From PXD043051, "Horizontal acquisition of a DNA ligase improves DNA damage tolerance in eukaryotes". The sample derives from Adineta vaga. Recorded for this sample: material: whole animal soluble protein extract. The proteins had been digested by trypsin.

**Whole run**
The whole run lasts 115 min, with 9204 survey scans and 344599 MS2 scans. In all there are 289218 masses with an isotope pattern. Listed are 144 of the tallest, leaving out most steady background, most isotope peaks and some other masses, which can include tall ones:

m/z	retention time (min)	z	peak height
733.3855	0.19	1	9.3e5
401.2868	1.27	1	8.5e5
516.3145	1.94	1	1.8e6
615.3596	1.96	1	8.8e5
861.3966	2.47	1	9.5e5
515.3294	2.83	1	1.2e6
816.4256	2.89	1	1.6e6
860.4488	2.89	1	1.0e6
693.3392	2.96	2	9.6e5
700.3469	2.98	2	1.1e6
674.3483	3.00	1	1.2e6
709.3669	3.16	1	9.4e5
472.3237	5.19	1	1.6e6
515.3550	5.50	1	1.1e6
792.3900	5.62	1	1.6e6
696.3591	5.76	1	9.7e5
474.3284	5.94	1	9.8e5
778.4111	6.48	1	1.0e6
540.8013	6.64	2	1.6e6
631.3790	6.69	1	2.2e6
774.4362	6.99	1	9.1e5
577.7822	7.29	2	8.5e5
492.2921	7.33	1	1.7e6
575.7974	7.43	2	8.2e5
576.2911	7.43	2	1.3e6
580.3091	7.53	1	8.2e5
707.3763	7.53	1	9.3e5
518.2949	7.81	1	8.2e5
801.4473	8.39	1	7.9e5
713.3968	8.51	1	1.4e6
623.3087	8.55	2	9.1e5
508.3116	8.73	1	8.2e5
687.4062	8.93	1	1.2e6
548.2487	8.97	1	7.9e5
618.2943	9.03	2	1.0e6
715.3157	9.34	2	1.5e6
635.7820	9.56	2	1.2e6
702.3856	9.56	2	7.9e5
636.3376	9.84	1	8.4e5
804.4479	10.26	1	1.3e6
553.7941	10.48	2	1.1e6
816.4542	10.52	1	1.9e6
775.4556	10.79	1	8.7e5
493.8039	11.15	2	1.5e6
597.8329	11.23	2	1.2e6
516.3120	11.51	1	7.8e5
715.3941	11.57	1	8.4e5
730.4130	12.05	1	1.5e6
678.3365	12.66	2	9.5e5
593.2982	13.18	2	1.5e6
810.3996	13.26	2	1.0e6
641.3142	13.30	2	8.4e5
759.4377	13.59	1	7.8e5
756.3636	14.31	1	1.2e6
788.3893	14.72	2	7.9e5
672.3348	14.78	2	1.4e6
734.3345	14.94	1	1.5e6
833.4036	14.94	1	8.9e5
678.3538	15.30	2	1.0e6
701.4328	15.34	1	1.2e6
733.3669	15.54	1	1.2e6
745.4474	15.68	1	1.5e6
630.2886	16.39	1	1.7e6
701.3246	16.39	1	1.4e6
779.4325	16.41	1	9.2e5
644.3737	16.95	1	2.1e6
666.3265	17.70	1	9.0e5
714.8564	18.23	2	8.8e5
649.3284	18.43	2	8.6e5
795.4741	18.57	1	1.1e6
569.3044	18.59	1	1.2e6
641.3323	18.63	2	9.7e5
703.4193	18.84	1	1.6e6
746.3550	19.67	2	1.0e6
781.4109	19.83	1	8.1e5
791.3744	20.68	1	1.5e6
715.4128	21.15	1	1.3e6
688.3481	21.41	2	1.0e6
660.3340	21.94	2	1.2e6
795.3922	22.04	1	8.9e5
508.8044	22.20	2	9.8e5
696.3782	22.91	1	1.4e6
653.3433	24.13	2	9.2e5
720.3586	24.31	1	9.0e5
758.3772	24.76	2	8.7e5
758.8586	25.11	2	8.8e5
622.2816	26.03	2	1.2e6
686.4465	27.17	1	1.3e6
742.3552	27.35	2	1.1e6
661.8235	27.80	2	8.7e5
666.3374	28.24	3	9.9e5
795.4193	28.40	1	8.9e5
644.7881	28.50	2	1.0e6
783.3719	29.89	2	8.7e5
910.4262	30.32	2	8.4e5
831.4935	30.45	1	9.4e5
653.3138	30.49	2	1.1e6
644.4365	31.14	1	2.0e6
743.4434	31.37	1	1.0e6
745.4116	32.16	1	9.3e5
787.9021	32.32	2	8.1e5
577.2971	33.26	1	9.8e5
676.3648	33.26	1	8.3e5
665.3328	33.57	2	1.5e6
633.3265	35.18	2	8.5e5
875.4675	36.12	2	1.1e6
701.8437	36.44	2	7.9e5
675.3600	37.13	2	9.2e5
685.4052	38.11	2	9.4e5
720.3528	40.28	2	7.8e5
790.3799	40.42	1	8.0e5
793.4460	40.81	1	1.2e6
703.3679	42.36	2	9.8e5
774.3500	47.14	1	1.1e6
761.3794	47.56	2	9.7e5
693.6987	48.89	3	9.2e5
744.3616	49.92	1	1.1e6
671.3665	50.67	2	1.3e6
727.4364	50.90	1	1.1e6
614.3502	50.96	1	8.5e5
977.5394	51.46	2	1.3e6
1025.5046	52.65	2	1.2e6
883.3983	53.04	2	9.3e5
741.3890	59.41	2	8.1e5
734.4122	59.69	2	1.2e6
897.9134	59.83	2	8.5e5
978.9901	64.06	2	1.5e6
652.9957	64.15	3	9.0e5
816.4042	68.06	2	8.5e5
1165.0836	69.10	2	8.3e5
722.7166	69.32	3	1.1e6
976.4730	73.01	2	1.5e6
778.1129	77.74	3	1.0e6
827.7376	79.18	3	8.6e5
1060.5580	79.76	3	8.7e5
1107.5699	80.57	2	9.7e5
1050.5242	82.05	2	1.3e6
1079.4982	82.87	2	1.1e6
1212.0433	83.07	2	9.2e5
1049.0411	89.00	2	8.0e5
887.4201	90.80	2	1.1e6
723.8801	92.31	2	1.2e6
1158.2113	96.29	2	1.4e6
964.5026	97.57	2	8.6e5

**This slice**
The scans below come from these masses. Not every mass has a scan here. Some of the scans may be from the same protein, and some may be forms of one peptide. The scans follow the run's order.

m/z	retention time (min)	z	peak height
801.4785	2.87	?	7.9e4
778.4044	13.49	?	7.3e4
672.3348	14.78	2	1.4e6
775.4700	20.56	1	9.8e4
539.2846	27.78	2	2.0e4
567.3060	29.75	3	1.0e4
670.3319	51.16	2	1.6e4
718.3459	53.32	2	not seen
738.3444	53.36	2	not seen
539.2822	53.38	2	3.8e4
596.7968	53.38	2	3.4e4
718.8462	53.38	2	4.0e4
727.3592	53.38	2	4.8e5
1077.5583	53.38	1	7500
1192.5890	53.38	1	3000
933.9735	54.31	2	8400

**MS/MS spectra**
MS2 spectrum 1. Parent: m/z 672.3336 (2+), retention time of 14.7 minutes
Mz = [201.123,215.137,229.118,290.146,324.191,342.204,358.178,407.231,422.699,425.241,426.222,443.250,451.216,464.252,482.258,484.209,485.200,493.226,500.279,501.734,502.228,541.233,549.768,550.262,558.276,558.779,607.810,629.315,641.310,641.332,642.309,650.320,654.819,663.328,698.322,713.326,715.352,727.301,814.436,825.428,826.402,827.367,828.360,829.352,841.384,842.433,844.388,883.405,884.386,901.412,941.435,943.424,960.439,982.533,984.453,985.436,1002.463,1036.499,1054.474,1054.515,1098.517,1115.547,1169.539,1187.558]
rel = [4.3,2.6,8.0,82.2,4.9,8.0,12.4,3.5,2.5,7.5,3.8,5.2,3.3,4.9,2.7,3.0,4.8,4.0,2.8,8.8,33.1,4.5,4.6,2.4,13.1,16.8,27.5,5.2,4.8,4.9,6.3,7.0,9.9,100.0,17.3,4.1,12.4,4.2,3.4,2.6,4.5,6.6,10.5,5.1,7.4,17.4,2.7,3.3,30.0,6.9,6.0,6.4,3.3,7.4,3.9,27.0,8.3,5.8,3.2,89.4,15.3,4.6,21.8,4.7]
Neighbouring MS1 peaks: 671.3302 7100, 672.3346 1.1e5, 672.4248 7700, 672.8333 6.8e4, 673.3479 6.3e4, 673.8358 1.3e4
Candidates, best first:
1. EVLTGEGRPDDR 0.99
Protein: EF-hand domain-containing protein (BJG266_LOCUS18915, A0A814N1D9, Adineta steineri)
What each peak is: 290.146 y2, 502.228 y4, 715.352 y6, 358.178 y6^2, 844.388 y7, 422.699 y7^2, 901.412 y8, 1002.463 y9, 501.734 y9^2, 1115.547 y10, 558.276 y10^2, 607.810 y11^2, 229.118 b2, 342.204 b3, 443.250 b4, 629.315 b6, 842.433 b8, 1054.515 b10, 1169.539 b11, 484.209 y4-H2O, 485.200 y4-NH3, 698.322 y6-NH3, 827.367 y7-NH3, 883.405 y8-H2O, 884.386 y8-NH3, 984.453 y9-H2O, 985.436 y9-NH3, 493.226 y9-NH3^2, 1098.517 y10-NH3, 549.768 y10-NH3^2, 324.191 b3-H2O, 425.241 b4-H2O, 482.258 b5-H2O, 1036.499 b10-H2O, 201.123 a2, 663.328 precursor-H2O^2, 215.137 LT internal, 558.779 y10^2 iso1

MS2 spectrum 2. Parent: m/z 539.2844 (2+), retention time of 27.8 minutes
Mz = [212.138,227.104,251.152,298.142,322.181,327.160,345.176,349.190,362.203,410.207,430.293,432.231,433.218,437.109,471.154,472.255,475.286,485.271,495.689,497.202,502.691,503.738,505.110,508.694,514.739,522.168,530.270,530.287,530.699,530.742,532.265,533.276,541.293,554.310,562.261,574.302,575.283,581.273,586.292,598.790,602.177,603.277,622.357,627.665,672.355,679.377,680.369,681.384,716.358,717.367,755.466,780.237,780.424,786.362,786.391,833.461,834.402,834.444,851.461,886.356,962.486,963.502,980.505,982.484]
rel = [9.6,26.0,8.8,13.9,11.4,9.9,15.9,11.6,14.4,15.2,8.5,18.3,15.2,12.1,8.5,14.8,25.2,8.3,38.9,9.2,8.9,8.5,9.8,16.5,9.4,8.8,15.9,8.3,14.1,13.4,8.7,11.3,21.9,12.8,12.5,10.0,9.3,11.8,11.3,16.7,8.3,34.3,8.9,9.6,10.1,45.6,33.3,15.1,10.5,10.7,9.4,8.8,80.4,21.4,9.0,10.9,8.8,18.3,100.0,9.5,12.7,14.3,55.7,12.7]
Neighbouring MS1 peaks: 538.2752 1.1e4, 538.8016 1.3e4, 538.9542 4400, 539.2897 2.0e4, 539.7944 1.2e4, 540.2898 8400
Candidates, best first:
1. PEATGFINTK 0.99
Protein: EF-hand domain-containing protein (BJG266_LOCUS18915, A0A814N1D9, Adineta steineri)
What each peak is: 362.203 y3, 475.286 y4, 622.357 y5, 679.377 y6, 780.424 y7, 851.461 y8, 980.505 y9, 227.104 b2, 298.142 b3, 603.277 b6, 716.358 b7, 345.176 y3-NH3, 962.486 y9-H2O, 575.283 a6

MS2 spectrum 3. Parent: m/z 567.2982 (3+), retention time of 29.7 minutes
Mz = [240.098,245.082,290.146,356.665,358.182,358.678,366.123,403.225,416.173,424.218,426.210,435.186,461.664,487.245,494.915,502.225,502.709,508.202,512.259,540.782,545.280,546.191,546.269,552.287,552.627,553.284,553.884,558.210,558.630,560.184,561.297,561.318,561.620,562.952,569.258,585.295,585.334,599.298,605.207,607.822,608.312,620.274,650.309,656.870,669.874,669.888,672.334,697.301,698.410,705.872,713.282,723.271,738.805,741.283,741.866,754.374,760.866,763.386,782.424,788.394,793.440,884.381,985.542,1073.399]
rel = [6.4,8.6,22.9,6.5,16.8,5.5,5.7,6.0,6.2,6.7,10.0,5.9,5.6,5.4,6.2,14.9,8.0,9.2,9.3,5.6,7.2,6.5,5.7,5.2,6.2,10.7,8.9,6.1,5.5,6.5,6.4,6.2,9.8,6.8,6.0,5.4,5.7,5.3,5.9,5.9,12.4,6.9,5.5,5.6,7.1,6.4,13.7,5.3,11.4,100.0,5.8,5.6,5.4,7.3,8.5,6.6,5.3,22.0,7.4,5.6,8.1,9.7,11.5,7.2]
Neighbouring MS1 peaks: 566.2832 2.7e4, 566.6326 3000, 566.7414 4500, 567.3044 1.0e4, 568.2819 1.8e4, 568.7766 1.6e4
Compared with scan 1, this peptide measures about 356.22 Da heavier. The peaks in common include scan 1's y2, y4, y6^2 and y11^2. Shifted by that mass: that scan's b2 to 585.334 (b5 here), b3 to 698.410 (b6 here), b6 to 985.542 (b9 here).
Candidates, best first:
1. SLREVLTGEGRPDDR 0.95
Protein: EF-hand domain-containing protein (BJG266_LOCUS18915, A0A814N1D9, Adineta steineri)
What each peak is: 290.146 y2, 502.225 y4, 358.182 y6^2, 607.822 y11^2, 672.334 y12^2, 585.334 b5, 698.410 b6, 985.542 b9, 705.872 b13^2, 763.386 b14^2, 884.381 y8-NH3, 599.298 y11-NH3^2, 741.866 y13-NH3^2, 754.374 b14-H2O^2, 561.297 precursor-H2O^3, 561.620 precursor-NH3^3, 426.210 GRPD internal

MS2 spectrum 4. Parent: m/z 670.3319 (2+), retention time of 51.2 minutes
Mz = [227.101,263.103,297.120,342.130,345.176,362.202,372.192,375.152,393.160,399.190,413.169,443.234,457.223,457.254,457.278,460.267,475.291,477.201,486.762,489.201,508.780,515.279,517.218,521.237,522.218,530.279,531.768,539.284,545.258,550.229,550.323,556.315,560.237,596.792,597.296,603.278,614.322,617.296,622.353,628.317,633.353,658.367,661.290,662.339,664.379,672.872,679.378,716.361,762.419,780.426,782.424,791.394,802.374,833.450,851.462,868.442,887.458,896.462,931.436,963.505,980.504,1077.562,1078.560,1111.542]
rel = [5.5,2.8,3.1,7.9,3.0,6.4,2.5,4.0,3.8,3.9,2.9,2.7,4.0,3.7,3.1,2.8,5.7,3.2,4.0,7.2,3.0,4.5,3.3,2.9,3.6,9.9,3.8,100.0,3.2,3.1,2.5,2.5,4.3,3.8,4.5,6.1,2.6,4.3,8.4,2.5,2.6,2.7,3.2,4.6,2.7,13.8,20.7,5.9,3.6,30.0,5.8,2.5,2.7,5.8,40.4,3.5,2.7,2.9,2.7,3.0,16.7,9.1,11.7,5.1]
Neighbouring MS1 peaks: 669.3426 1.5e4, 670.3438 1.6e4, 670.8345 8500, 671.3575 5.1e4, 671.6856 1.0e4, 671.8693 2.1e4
Relative to scan 2, the neutral mass is about 262.10 Da heavier. Shared peaks include that scan's y3, y4, y5, y6, y7, y8 and y9. Shifted by that mass: that scan's b2 to 489.201 (b4 here), b3 to 560.237 (b5 here).
Candidates, best first:
1. FDPEATGFINTK 0.99
Protein: EF-hand domain-containing protein (BJG266_LOCUS18915, A0A814N1D9, Adineta steineri)
What each peak is: 362.202 y3, 475.291 y4, 622.353 y5, 679.378 y6, 780.426 y7, 851.462 y8, 980.504 y9, 1077.562 y10, 539.284 y10^2, 596.792 y11^2, 263.103 b2, 489.201 b4, 560.237 b5, 661.290 b6, 345.176 y3-NH3, 457.278 y4-H2O, 762.419 y7-H2O, 833.450 y8-H2O, 530.279 y10-H2O^2, 227.101 PE internal, 342.130 DPE internal, 399.190 PEAT internal, 413.169 DPEA internal, 603.278 PEATGF internal, 597.296 y11^2 iso1, 1078.560 y10 iso1

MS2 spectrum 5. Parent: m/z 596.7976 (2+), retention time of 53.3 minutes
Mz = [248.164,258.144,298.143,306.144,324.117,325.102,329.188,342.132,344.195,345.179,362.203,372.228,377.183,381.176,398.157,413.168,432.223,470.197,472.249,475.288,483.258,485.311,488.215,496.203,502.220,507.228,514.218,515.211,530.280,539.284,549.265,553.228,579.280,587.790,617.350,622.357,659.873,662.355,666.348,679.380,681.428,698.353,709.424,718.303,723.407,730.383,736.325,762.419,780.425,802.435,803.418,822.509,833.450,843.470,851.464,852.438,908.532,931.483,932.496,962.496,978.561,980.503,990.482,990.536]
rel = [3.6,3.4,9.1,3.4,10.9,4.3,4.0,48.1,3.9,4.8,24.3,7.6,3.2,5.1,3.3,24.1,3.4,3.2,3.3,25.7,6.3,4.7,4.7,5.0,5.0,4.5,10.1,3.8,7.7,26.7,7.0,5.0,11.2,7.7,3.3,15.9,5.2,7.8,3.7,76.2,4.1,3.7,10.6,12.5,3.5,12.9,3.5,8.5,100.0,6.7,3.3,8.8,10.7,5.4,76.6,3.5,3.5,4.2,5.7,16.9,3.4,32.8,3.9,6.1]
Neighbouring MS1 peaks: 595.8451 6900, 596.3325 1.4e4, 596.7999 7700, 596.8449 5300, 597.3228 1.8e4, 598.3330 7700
Against scan 2, the neutral mass is about 115.03 Da heavier. Recurring here: scan 2's y3, y4, y5, y6, y7, y8 and y9. Shifted by that mass: scan 2's b2 to 342.132 (b3 here), b3 to 413.168 (b4 here), b6 to 718.303 (b7 here).
Candidates, best first:
1. DPEATGFINTK 0.99
Protein: EF-hand domain-containing protein (BJG266_LOCUS18915, A0A814N1D9, Adineta steineri)
What each peak is: 248.164 y2, 362.203 y3, 475.288 y4, 622.357 y5, 679.380 y6, 780.425 y7, 851.464 y8, 980.503 y9, 539.284 y10^2, 342.132 b3, 413.168 b4, 514.218 b5, 718.303 b7, 344.195 y3-H2O, 345.179 y3-NH3, 662.355 y6-NH3, 762.419 y7-H2O, 833.450 y8-H2O, 962.496 y9-H2O, 530.280 y10-H2O^2, 324.117 b3-H2O, 496.203 b5-H2O, 553.228 b6-H2O, 587.790 precursor-H2O^2, 298.143 PEA internal, 306.144 TGF internal, 377.183 ATGF internal, 432.223 GFIN internal

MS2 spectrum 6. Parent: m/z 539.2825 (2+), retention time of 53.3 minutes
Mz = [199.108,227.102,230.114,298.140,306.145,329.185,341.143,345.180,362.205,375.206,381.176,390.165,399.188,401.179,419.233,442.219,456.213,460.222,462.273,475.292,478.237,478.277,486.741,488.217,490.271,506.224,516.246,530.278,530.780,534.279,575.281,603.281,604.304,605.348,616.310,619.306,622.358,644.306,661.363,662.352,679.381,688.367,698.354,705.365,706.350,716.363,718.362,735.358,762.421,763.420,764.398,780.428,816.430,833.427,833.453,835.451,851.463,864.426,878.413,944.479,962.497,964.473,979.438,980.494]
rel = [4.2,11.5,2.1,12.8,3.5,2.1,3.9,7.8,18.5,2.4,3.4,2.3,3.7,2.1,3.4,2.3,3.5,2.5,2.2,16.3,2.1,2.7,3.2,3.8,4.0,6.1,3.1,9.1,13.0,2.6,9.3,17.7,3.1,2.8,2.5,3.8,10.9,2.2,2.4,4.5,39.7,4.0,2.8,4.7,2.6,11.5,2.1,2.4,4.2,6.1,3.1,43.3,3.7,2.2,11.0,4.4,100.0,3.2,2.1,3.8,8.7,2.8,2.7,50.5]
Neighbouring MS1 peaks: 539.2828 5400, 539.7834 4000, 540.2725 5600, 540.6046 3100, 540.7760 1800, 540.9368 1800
The same precursor as scan 2, but 25 min later. Recurring here: that scan's b6, b7, y3, y4, y5, y6, y7 and y8.
Candidates, best first:
1. PEATGFINTK 0.99
Protein: EF-hand domain-containing protein (BJG266_LOCUS18915, A0A814N1D9, Adineta steineri)
What each peak is: 362.205 y3, 475.292 y4, 622.358 y5, 679.381 y6, 780.428 y7, 851.463 y8, 227.102 b2, 298.140 b3, 399.188 b4, 456.213 b5, 603.281 b6, 716.363 b7, 345.180 y3-NH3, 661.363 y6-H2O, 662.352 y6-NH3, 762.421 y7-H2O, 833.453 y8-H2O, 962.497 y9-H2O, 381.176 b4-H2O, 698.354 b7-H2O, 199.108 a2, 575.281 a6, 688.367 a7, 530.278 precursor-H2O^2, 230.114 ATG internal, 306.145 TGF internal, 329.185 INT internal, 375.206 FIN internal, 419.233 TGFI internal

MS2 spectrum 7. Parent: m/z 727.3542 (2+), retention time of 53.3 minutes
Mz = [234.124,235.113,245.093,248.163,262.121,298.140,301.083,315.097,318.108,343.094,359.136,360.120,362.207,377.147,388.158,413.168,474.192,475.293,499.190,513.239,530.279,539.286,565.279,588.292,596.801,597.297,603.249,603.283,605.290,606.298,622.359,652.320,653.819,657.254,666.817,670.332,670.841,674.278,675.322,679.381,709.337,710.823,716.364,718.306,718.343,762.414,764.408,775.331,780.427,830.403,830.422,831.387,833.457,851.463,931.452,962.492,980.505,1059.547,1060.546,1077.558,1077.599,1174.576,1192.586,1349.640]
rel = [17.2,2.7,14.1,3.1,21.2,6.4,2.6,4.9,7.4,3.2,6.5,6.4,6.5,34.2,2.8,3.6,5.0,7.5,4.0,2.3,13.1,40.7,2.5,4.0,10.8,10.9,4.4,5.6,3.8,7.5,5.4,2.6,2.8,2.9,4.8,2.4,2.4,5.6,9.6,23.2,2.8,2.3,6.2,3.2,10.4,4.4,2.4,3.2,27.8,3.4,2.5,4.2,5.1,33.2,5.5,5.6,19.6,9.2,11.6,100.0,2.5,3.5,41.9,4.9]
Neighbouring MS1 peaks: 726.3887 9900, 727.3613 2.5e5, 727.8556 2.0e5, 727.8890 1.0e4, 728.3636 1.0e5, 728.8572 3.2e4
Against scan 4, this peptide measures about 114.04 Da heavier. Shared peaks include that scan's y5, y6, y7, y8, y9, y10, y10^2 and y11^2. Moved by the same mass: that scan's b2 to 377.147 (b3 here), b4 to 603.249 (b5 here), b5 to 674.278 (b6 here), b6 to 775.331 (b7 here).
Candidates, best first:
1. NFDPEATGFINTK 0.99
Protein: EF-hand domain-containing protein (BJG266_LOCUS18915, A0A814N1D9, Adineta steineri)
What each peak is: 248.163 y2, 362.207 y3, 475.293 y4, 622.359 y5, 679.381 y6, 780.427 y7, 851.463 y8, 980.505 y9, 1077.558 y10, 539.286 y10^2, 1192.586 y11, 596.801 y11^2, 670.332 y12^2, 262.121 b2, 377.147 b3, 474.192 b4, 603.249 b5, 674.278 b6, 775.331 b7, 762.414 y7-H2O, 833.457 y8-H2O, 962.492 y9-H2O, 1059.547 y10-H2O, 1060.546 y10-NH3, 530.279 y10-H2O^2, 1174.576 y11-H2O, 588.292 y11-NH3^2, 245.093 b2-NH3, 359.136 b3-H2O, 360.120 b3-NH3, 657.254 b6-NH3, 234.124 a2, 718.343 precursor-H2O^2, 298.140 PEA internal, 413.168 DPEA internal, 603.283 PEATGF internal, 597.297 y11^2 iso1

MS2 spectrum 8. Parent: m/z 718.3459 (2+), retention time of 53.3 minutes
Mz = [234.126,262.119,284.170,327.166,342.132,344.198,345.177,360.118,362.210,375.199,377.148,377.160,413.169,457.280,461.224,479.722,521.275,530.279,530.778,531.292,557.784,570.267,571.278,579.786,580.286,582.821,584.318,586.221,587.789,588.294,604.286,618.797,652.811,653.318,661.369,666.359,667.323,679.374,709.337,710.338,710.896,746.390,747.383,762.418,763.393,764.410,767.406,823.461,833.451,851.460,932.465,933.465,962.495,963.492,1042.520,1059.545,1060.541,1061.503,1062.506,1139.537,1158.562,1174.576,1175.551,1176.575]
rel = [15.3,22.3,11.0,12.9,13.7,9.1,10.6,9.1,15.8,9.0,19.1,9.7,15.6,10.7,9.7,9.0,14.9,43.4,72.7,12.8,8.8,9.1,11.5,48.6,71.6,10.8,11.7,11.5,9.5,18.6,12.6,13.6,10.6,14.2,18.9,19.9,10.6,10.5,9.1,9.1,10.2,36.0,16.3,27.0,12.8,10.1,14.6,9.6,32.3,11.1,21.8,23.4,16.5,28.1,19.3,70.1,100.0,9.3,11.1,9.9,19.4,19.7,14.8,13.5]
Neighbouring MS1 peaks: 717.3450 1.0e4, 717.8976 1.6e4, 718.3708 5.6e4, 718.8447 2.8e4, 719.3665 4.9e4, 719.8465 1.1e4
Relative to scan 7, this peptide measures about 18.02 Da lighter. Shared peaks include that scan's b2 and b3. Moved by the same mass: that scan's y3 to 344.198, y4 to 457.280, y6 to 661.369, y7 to 762.418, y8 to 833.451.
Candidates, best first:
1. NFDPEATGFINT(-h2o)K 0.75
2. NFDPEAT(-h2o)GFINTK 0.10
3. none of these 0.15
The fragments leave the site open.
Protein: EF-hand domain-containing protein (BJG266_LOCUS18915, A0A814N1D9, Adineta steineri)
What each peak is, taking the likeliest candidate: 344.198 y3, 457.280 y4, 661.369 y6, 762.418 y7, 833.451 y8, 962.495 y9, 1059.545 y10, 530.279 y10^2, 1174.576 y11, 587.789 y11^2, 262.119 b2, 377.148 b3, 327.166 y3-NH3, 1042.520 y10-NH3, 521.275 y10-H2O^2, 652.811 y12-NH3^2, 360.118 b3-NH3, 586.221 b5-NH3, 234.126 a2, 709.337 precursor-H2O^2, 342.132 DPE internal, 413.169 DPEA internal, 653.318 y12-NH3^2 iso1

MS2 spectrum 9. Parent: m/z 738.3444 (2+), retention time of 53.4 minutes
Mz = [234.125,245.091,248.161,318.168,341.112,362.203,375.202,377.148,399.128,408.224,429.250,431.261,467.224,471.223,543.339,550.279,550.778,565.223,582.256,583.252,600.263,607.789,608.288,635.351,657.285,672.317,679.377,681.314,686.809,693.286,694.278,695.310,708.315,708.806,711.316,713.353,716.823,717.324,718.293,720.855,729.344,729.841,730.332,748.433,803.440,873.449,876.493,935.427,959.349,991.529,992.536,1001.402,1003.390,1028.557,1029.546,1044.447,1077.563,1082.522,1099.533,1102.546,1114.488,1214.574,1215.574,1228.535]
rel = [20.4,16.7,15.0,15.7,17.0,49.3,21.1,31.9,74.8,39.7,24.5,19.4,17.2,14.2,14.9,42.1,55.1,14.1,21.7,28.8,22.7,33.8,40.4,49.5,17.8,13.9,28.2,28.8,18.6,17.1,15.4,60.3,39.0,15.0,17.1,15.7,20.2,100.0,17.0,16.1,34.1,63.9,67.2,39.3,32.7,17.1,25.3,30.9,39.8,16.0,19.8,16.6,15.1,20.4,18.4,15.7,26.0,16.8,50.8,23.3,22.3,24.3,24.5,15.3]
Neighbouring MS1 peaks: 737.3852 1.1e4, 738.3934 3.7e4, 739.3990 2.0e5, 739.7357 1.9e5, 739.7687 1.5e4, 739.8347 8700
Compared with scan 7, the neutral mass is about 21.98 Da heavier. The peaks in common include scan 7's b3, y2, y3 and y6. Shifted by that mass, divided by the ion's charge: that scan's y10 to 1099.533, y10^2 to 550.279, y11 to 1214.574, y11^2 to 607.789, y12^2 to 681.314.
Candidates, best first:
1. NFDPEATGFINTK, carrying a sodium ion in place of a proton (+21.982 Da) at an undetermined site 0.90
Protein: EF-hand domain-containing protein (BJG266_LOCUS18915, A0A814N1D9, Adineta steineri)
What each peak is: 248.161 y2, 362.203 y3, 679.377 y6, 1099.533 y10, 550.279 y10^2, 1214.574 y11, 607.789 y11^2, 681.314 y12^2, 377.148 b3, 1001.402 b9, 1114.488 b10, 1228.535 b11, 1082.522 y10-NH3, 672.317 y12-H2O^2, 245.091 b2-NH3, 234.125 a2, 729.344 precursor-H2O^2, 729.841 precursor-NH3^2, 375.202 FIN internal, 550.778 y10^2 iso1, 608.288 y11^2 iso1, 1215.574 y11 iso1

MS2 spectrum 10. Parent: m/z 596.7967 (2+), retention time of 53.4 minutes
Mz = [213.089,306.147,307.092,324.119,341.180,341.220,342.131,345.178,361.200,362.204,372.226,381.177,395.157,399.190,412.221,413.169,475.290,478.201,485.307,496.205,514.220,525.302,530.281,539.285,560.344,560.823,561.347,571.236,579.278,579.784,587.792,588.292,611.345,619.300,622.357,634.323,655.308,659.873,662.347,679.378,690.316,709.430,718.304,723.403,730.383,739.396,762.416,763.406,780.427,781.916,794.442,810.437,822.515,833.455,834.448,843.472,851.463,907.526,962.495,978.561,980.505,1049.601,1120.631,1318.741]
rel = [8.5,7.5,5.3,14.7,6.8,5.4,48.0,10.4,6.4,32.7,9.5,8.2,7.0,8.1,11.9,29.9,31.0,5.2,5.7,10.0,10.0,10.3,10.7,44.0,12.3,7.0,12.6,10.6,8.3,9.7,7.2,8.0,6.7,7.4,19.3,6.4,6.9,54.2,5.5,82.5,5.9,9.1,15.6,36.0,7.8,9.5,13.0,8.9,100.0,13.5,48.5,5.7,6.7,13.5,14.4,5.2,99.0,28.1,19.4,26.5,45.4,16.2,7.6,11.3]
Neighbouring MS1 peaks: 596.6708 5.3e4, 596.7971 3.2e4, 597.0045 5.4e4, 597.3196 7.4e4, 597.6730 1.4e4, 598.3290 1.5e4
The same precursor as scan 5 and at about the same time. Recurring here: that scan's y3, y4, y5, y6, y7, y8, y9 and y10^2.
Candidates, best first:
1. DPEATGFINTK 0.99
Protein: EF-hand domain-containing protein (BJG266_LOCUS18915, A0A814N1D9, Adineta steineri)
What each peak is: 362.204 y3, 475.290 y4, 622.357 y5, 679.378 y6, 780.427 y7, 851.463 y8, 980.505 y9, 539.285 y10^2, 213.089 b2, 342.131 b3, 413.169 b4, 514.220 b5, 571.236 b6, 718.304 b7, 345.178 y3-NH3, 662.347 y6-NH3, 762.416 y7-H2O, 763.406 y7-NH3, 833.455 y8-H2O, 962.495 y9-H2O, 530.281 y10-H2O^2, 324.119 b3-H2O, 395.157 b4-H2O, 496.205 b5-H2O, 690.316 a7, 587.792 precursor-H2O^2, 306.147 TGF internal, 399.190 PEAT internal, 588.292 precursor-H2O^2 iso1

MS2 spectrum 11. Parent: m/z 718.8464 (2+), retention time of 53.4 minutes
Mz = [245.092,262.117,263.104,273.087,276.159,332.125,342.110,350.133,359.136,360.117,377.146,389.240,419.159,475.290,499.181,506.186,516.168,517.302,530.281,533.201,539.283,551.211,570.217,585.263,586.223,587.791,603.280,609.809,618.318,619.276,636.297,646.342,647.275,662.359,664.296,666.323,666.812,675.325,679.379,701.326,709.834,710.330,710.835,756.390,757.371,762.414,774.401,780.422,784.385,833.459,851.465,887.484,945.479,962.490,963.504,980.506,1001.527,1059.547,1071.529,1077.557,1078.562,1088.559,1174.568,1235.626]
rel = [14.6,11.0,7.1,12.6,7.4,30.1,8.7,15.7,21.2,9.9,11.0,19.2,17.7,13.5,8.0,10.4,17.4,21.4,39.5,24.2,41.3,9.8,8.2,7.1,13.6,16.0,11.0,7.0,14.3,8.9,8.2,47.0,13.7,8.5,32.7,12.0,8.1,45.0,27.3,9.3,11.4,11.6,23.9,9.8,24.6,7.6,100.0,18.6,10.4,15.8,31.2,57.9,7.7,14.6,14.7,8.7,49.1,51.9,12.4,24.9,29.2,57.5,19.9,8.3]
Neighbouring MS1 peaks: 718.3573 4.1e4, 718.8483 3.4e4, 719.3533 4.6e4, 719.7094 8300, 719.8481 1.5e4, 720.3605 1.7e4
Candidates, best first:
1. N(-nh3)FDPEATGFINTK 0.40
2. none of these 0.60
Protein: EF-hand domain-containing protein (BJG266_LOCUS18915, A0A814N1D9, Adineta steineri), if the peptide is right
What each peak is: 475.290 y4, 679.379 y6, 780.422 y7, 851.465 y8, 980.506 y9, 1077.557 y10, 539.283 y10^2, 245.092 b2, 360.117 b3, 586.223 b5, 662.359 y6-NH3, 762.414 y7-H2O, 833.459 y8-H2O, 962.490 y9-H2O, 1059.547 y10-H2O, 530.281 y10-H2O^2, 1174.568 y11-H2O, 587.791 y11-H2O^2, 342.110 b3-H2O, 332.125 a3, 709.834 precursor-H2O^2, 710.330 precursor-NH3^2, 603.280 PEATGF internal, 1078.562 y10 iso1

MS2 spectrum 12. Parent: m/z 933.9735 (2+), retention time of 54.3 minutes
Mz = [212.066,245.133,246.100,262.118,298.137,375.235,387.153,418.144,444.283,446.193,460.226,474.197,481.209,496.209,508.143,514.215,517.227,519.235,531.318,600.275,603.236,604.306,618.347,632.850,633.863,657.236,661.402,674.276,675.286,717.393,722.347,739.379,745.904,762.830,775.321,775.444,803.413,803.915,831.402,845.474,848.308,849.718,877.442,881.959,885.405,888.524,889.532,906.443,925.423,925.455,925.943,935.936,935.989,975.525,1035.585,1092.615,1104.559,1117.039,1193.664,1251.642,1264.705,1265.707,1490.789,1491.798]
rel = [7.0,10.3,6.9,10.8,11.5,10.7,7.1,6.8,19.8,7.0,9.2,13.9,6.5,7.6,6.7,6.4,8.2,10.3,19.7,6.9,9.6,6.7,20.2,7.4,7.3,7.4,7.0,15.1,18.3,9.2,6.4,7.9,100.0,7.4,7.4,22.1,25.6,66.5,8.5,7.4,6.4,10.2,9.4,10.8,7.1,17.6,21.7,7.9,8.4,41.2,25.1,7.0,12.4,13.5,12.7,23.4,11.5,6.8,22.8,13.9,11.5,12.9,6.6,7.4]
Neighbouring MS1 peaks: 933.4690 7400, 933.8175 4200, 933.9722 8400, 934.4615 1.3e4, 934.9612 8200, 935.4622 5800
Against scan 7, the neutral mass is about 413.24 Da heavier. The peaks in common include scan 7's b2, b4, b5, b6 and b7. Shifted by that mass: that scan's y2 to 661.402 (y5 here), y3 to 775.444 (y6 here), y4 to 888.524 (y7 here), y5 to 1035.585 (y8 here), y6 to 1092.615 (y9 here).
Candidates, best first:
1. NFDPEATGFINTK(cam)SLR 0.75
2. none of these 0.25
Protein: EF-hand domain-containing protein (BJG266_LOCUS18915, A0A814N1D9, Adineta steineri), if the peptide is right
What each peak is: 375.235 y3, 661.402 y5, 775.444 y6, 888.524 y7, 1035.585 y8, 1092.615 y9, 1193.664 y10, 1264.705 y11, 632.850 y11^2, 1490.789 y13, 745.904 y13^2, 803.413 y14^2, 262.118 b2, 474.197 b4, 603.236 b5, 674.276 b6, 775.321 b7, 925.455 precursor-NH3^2, 298.137 PEA internal, 1265.707 y11 iso1, 1491.798 y13 iso1

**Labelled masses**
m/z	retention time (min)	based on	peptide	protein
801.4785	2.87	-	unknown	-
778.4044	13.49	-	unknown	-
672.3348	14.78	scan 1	EVLTGEGRPDDR	EF-hand domain-containing protein (A0A814N1D9)
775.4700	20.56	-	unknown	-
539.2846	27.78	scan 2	PEATGFINTK	EF-hand domain-containing protein (A0A814N1D9)
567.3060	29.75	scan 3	SLREVLTGEGRPDDR	EF-hand domain-containing protein (A0A814N1D9)
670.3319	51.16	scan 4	FDPEATGFINTK	EF-hand domain-containing protein (A0A814N1D9)
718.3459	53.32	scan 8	NFDPEATGFINT(-h2o)K (site uncertain)	EF-hand domain-containing protein (A0A814N1D9)
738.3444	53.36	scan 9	NFDPEATGFINTK plus a sodium ion in place of a proton (+21.982 Da), site not determined	EF-hand domain-containing protein (A0A814N1D9)
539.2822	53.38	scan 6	PEATGFINTK	EF-hand domain-containing protein (A0A814N1D9)
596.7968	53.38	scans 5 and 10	DPEATGFINTK	EF-hand domain-containing protein (A0A814N1D9)
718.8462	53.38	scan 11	N(-nh3)FDPEATGFINTK (only a guess)	EF-hand domain-containing protein (A0A814N1D9), if the peptide is right
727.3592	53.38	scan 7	NFDPEATGFINTK	EF-hand domain-containing protein (A0A814N1D9)
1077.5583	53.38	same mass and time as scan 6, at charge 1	PEATGFINTK	EF-hand domain-containing protein (A0A814N1D9)
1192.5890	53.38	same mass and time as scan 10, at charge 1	DPEATGFINTK	EF-hand domain-containing protein (A0A814N1D9)
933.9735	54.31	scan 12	NFDPEATGFINTK(cam)SLR (uncertain)	EF-hand domain-containing protein (A0A814N1D9), if the peptide is right

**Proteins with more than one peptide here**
- Scans 1, 2, 3, 4, 5, 6, 7, 8, 9 and 10: 6 peptides of EF-hand domain-containing protein (BJG266_LOCUS18915, A0A814N1D9, Adineta steineri). These scans cover residues 104-131 of its 168 residues. Scans 11 and 12 may belong here too.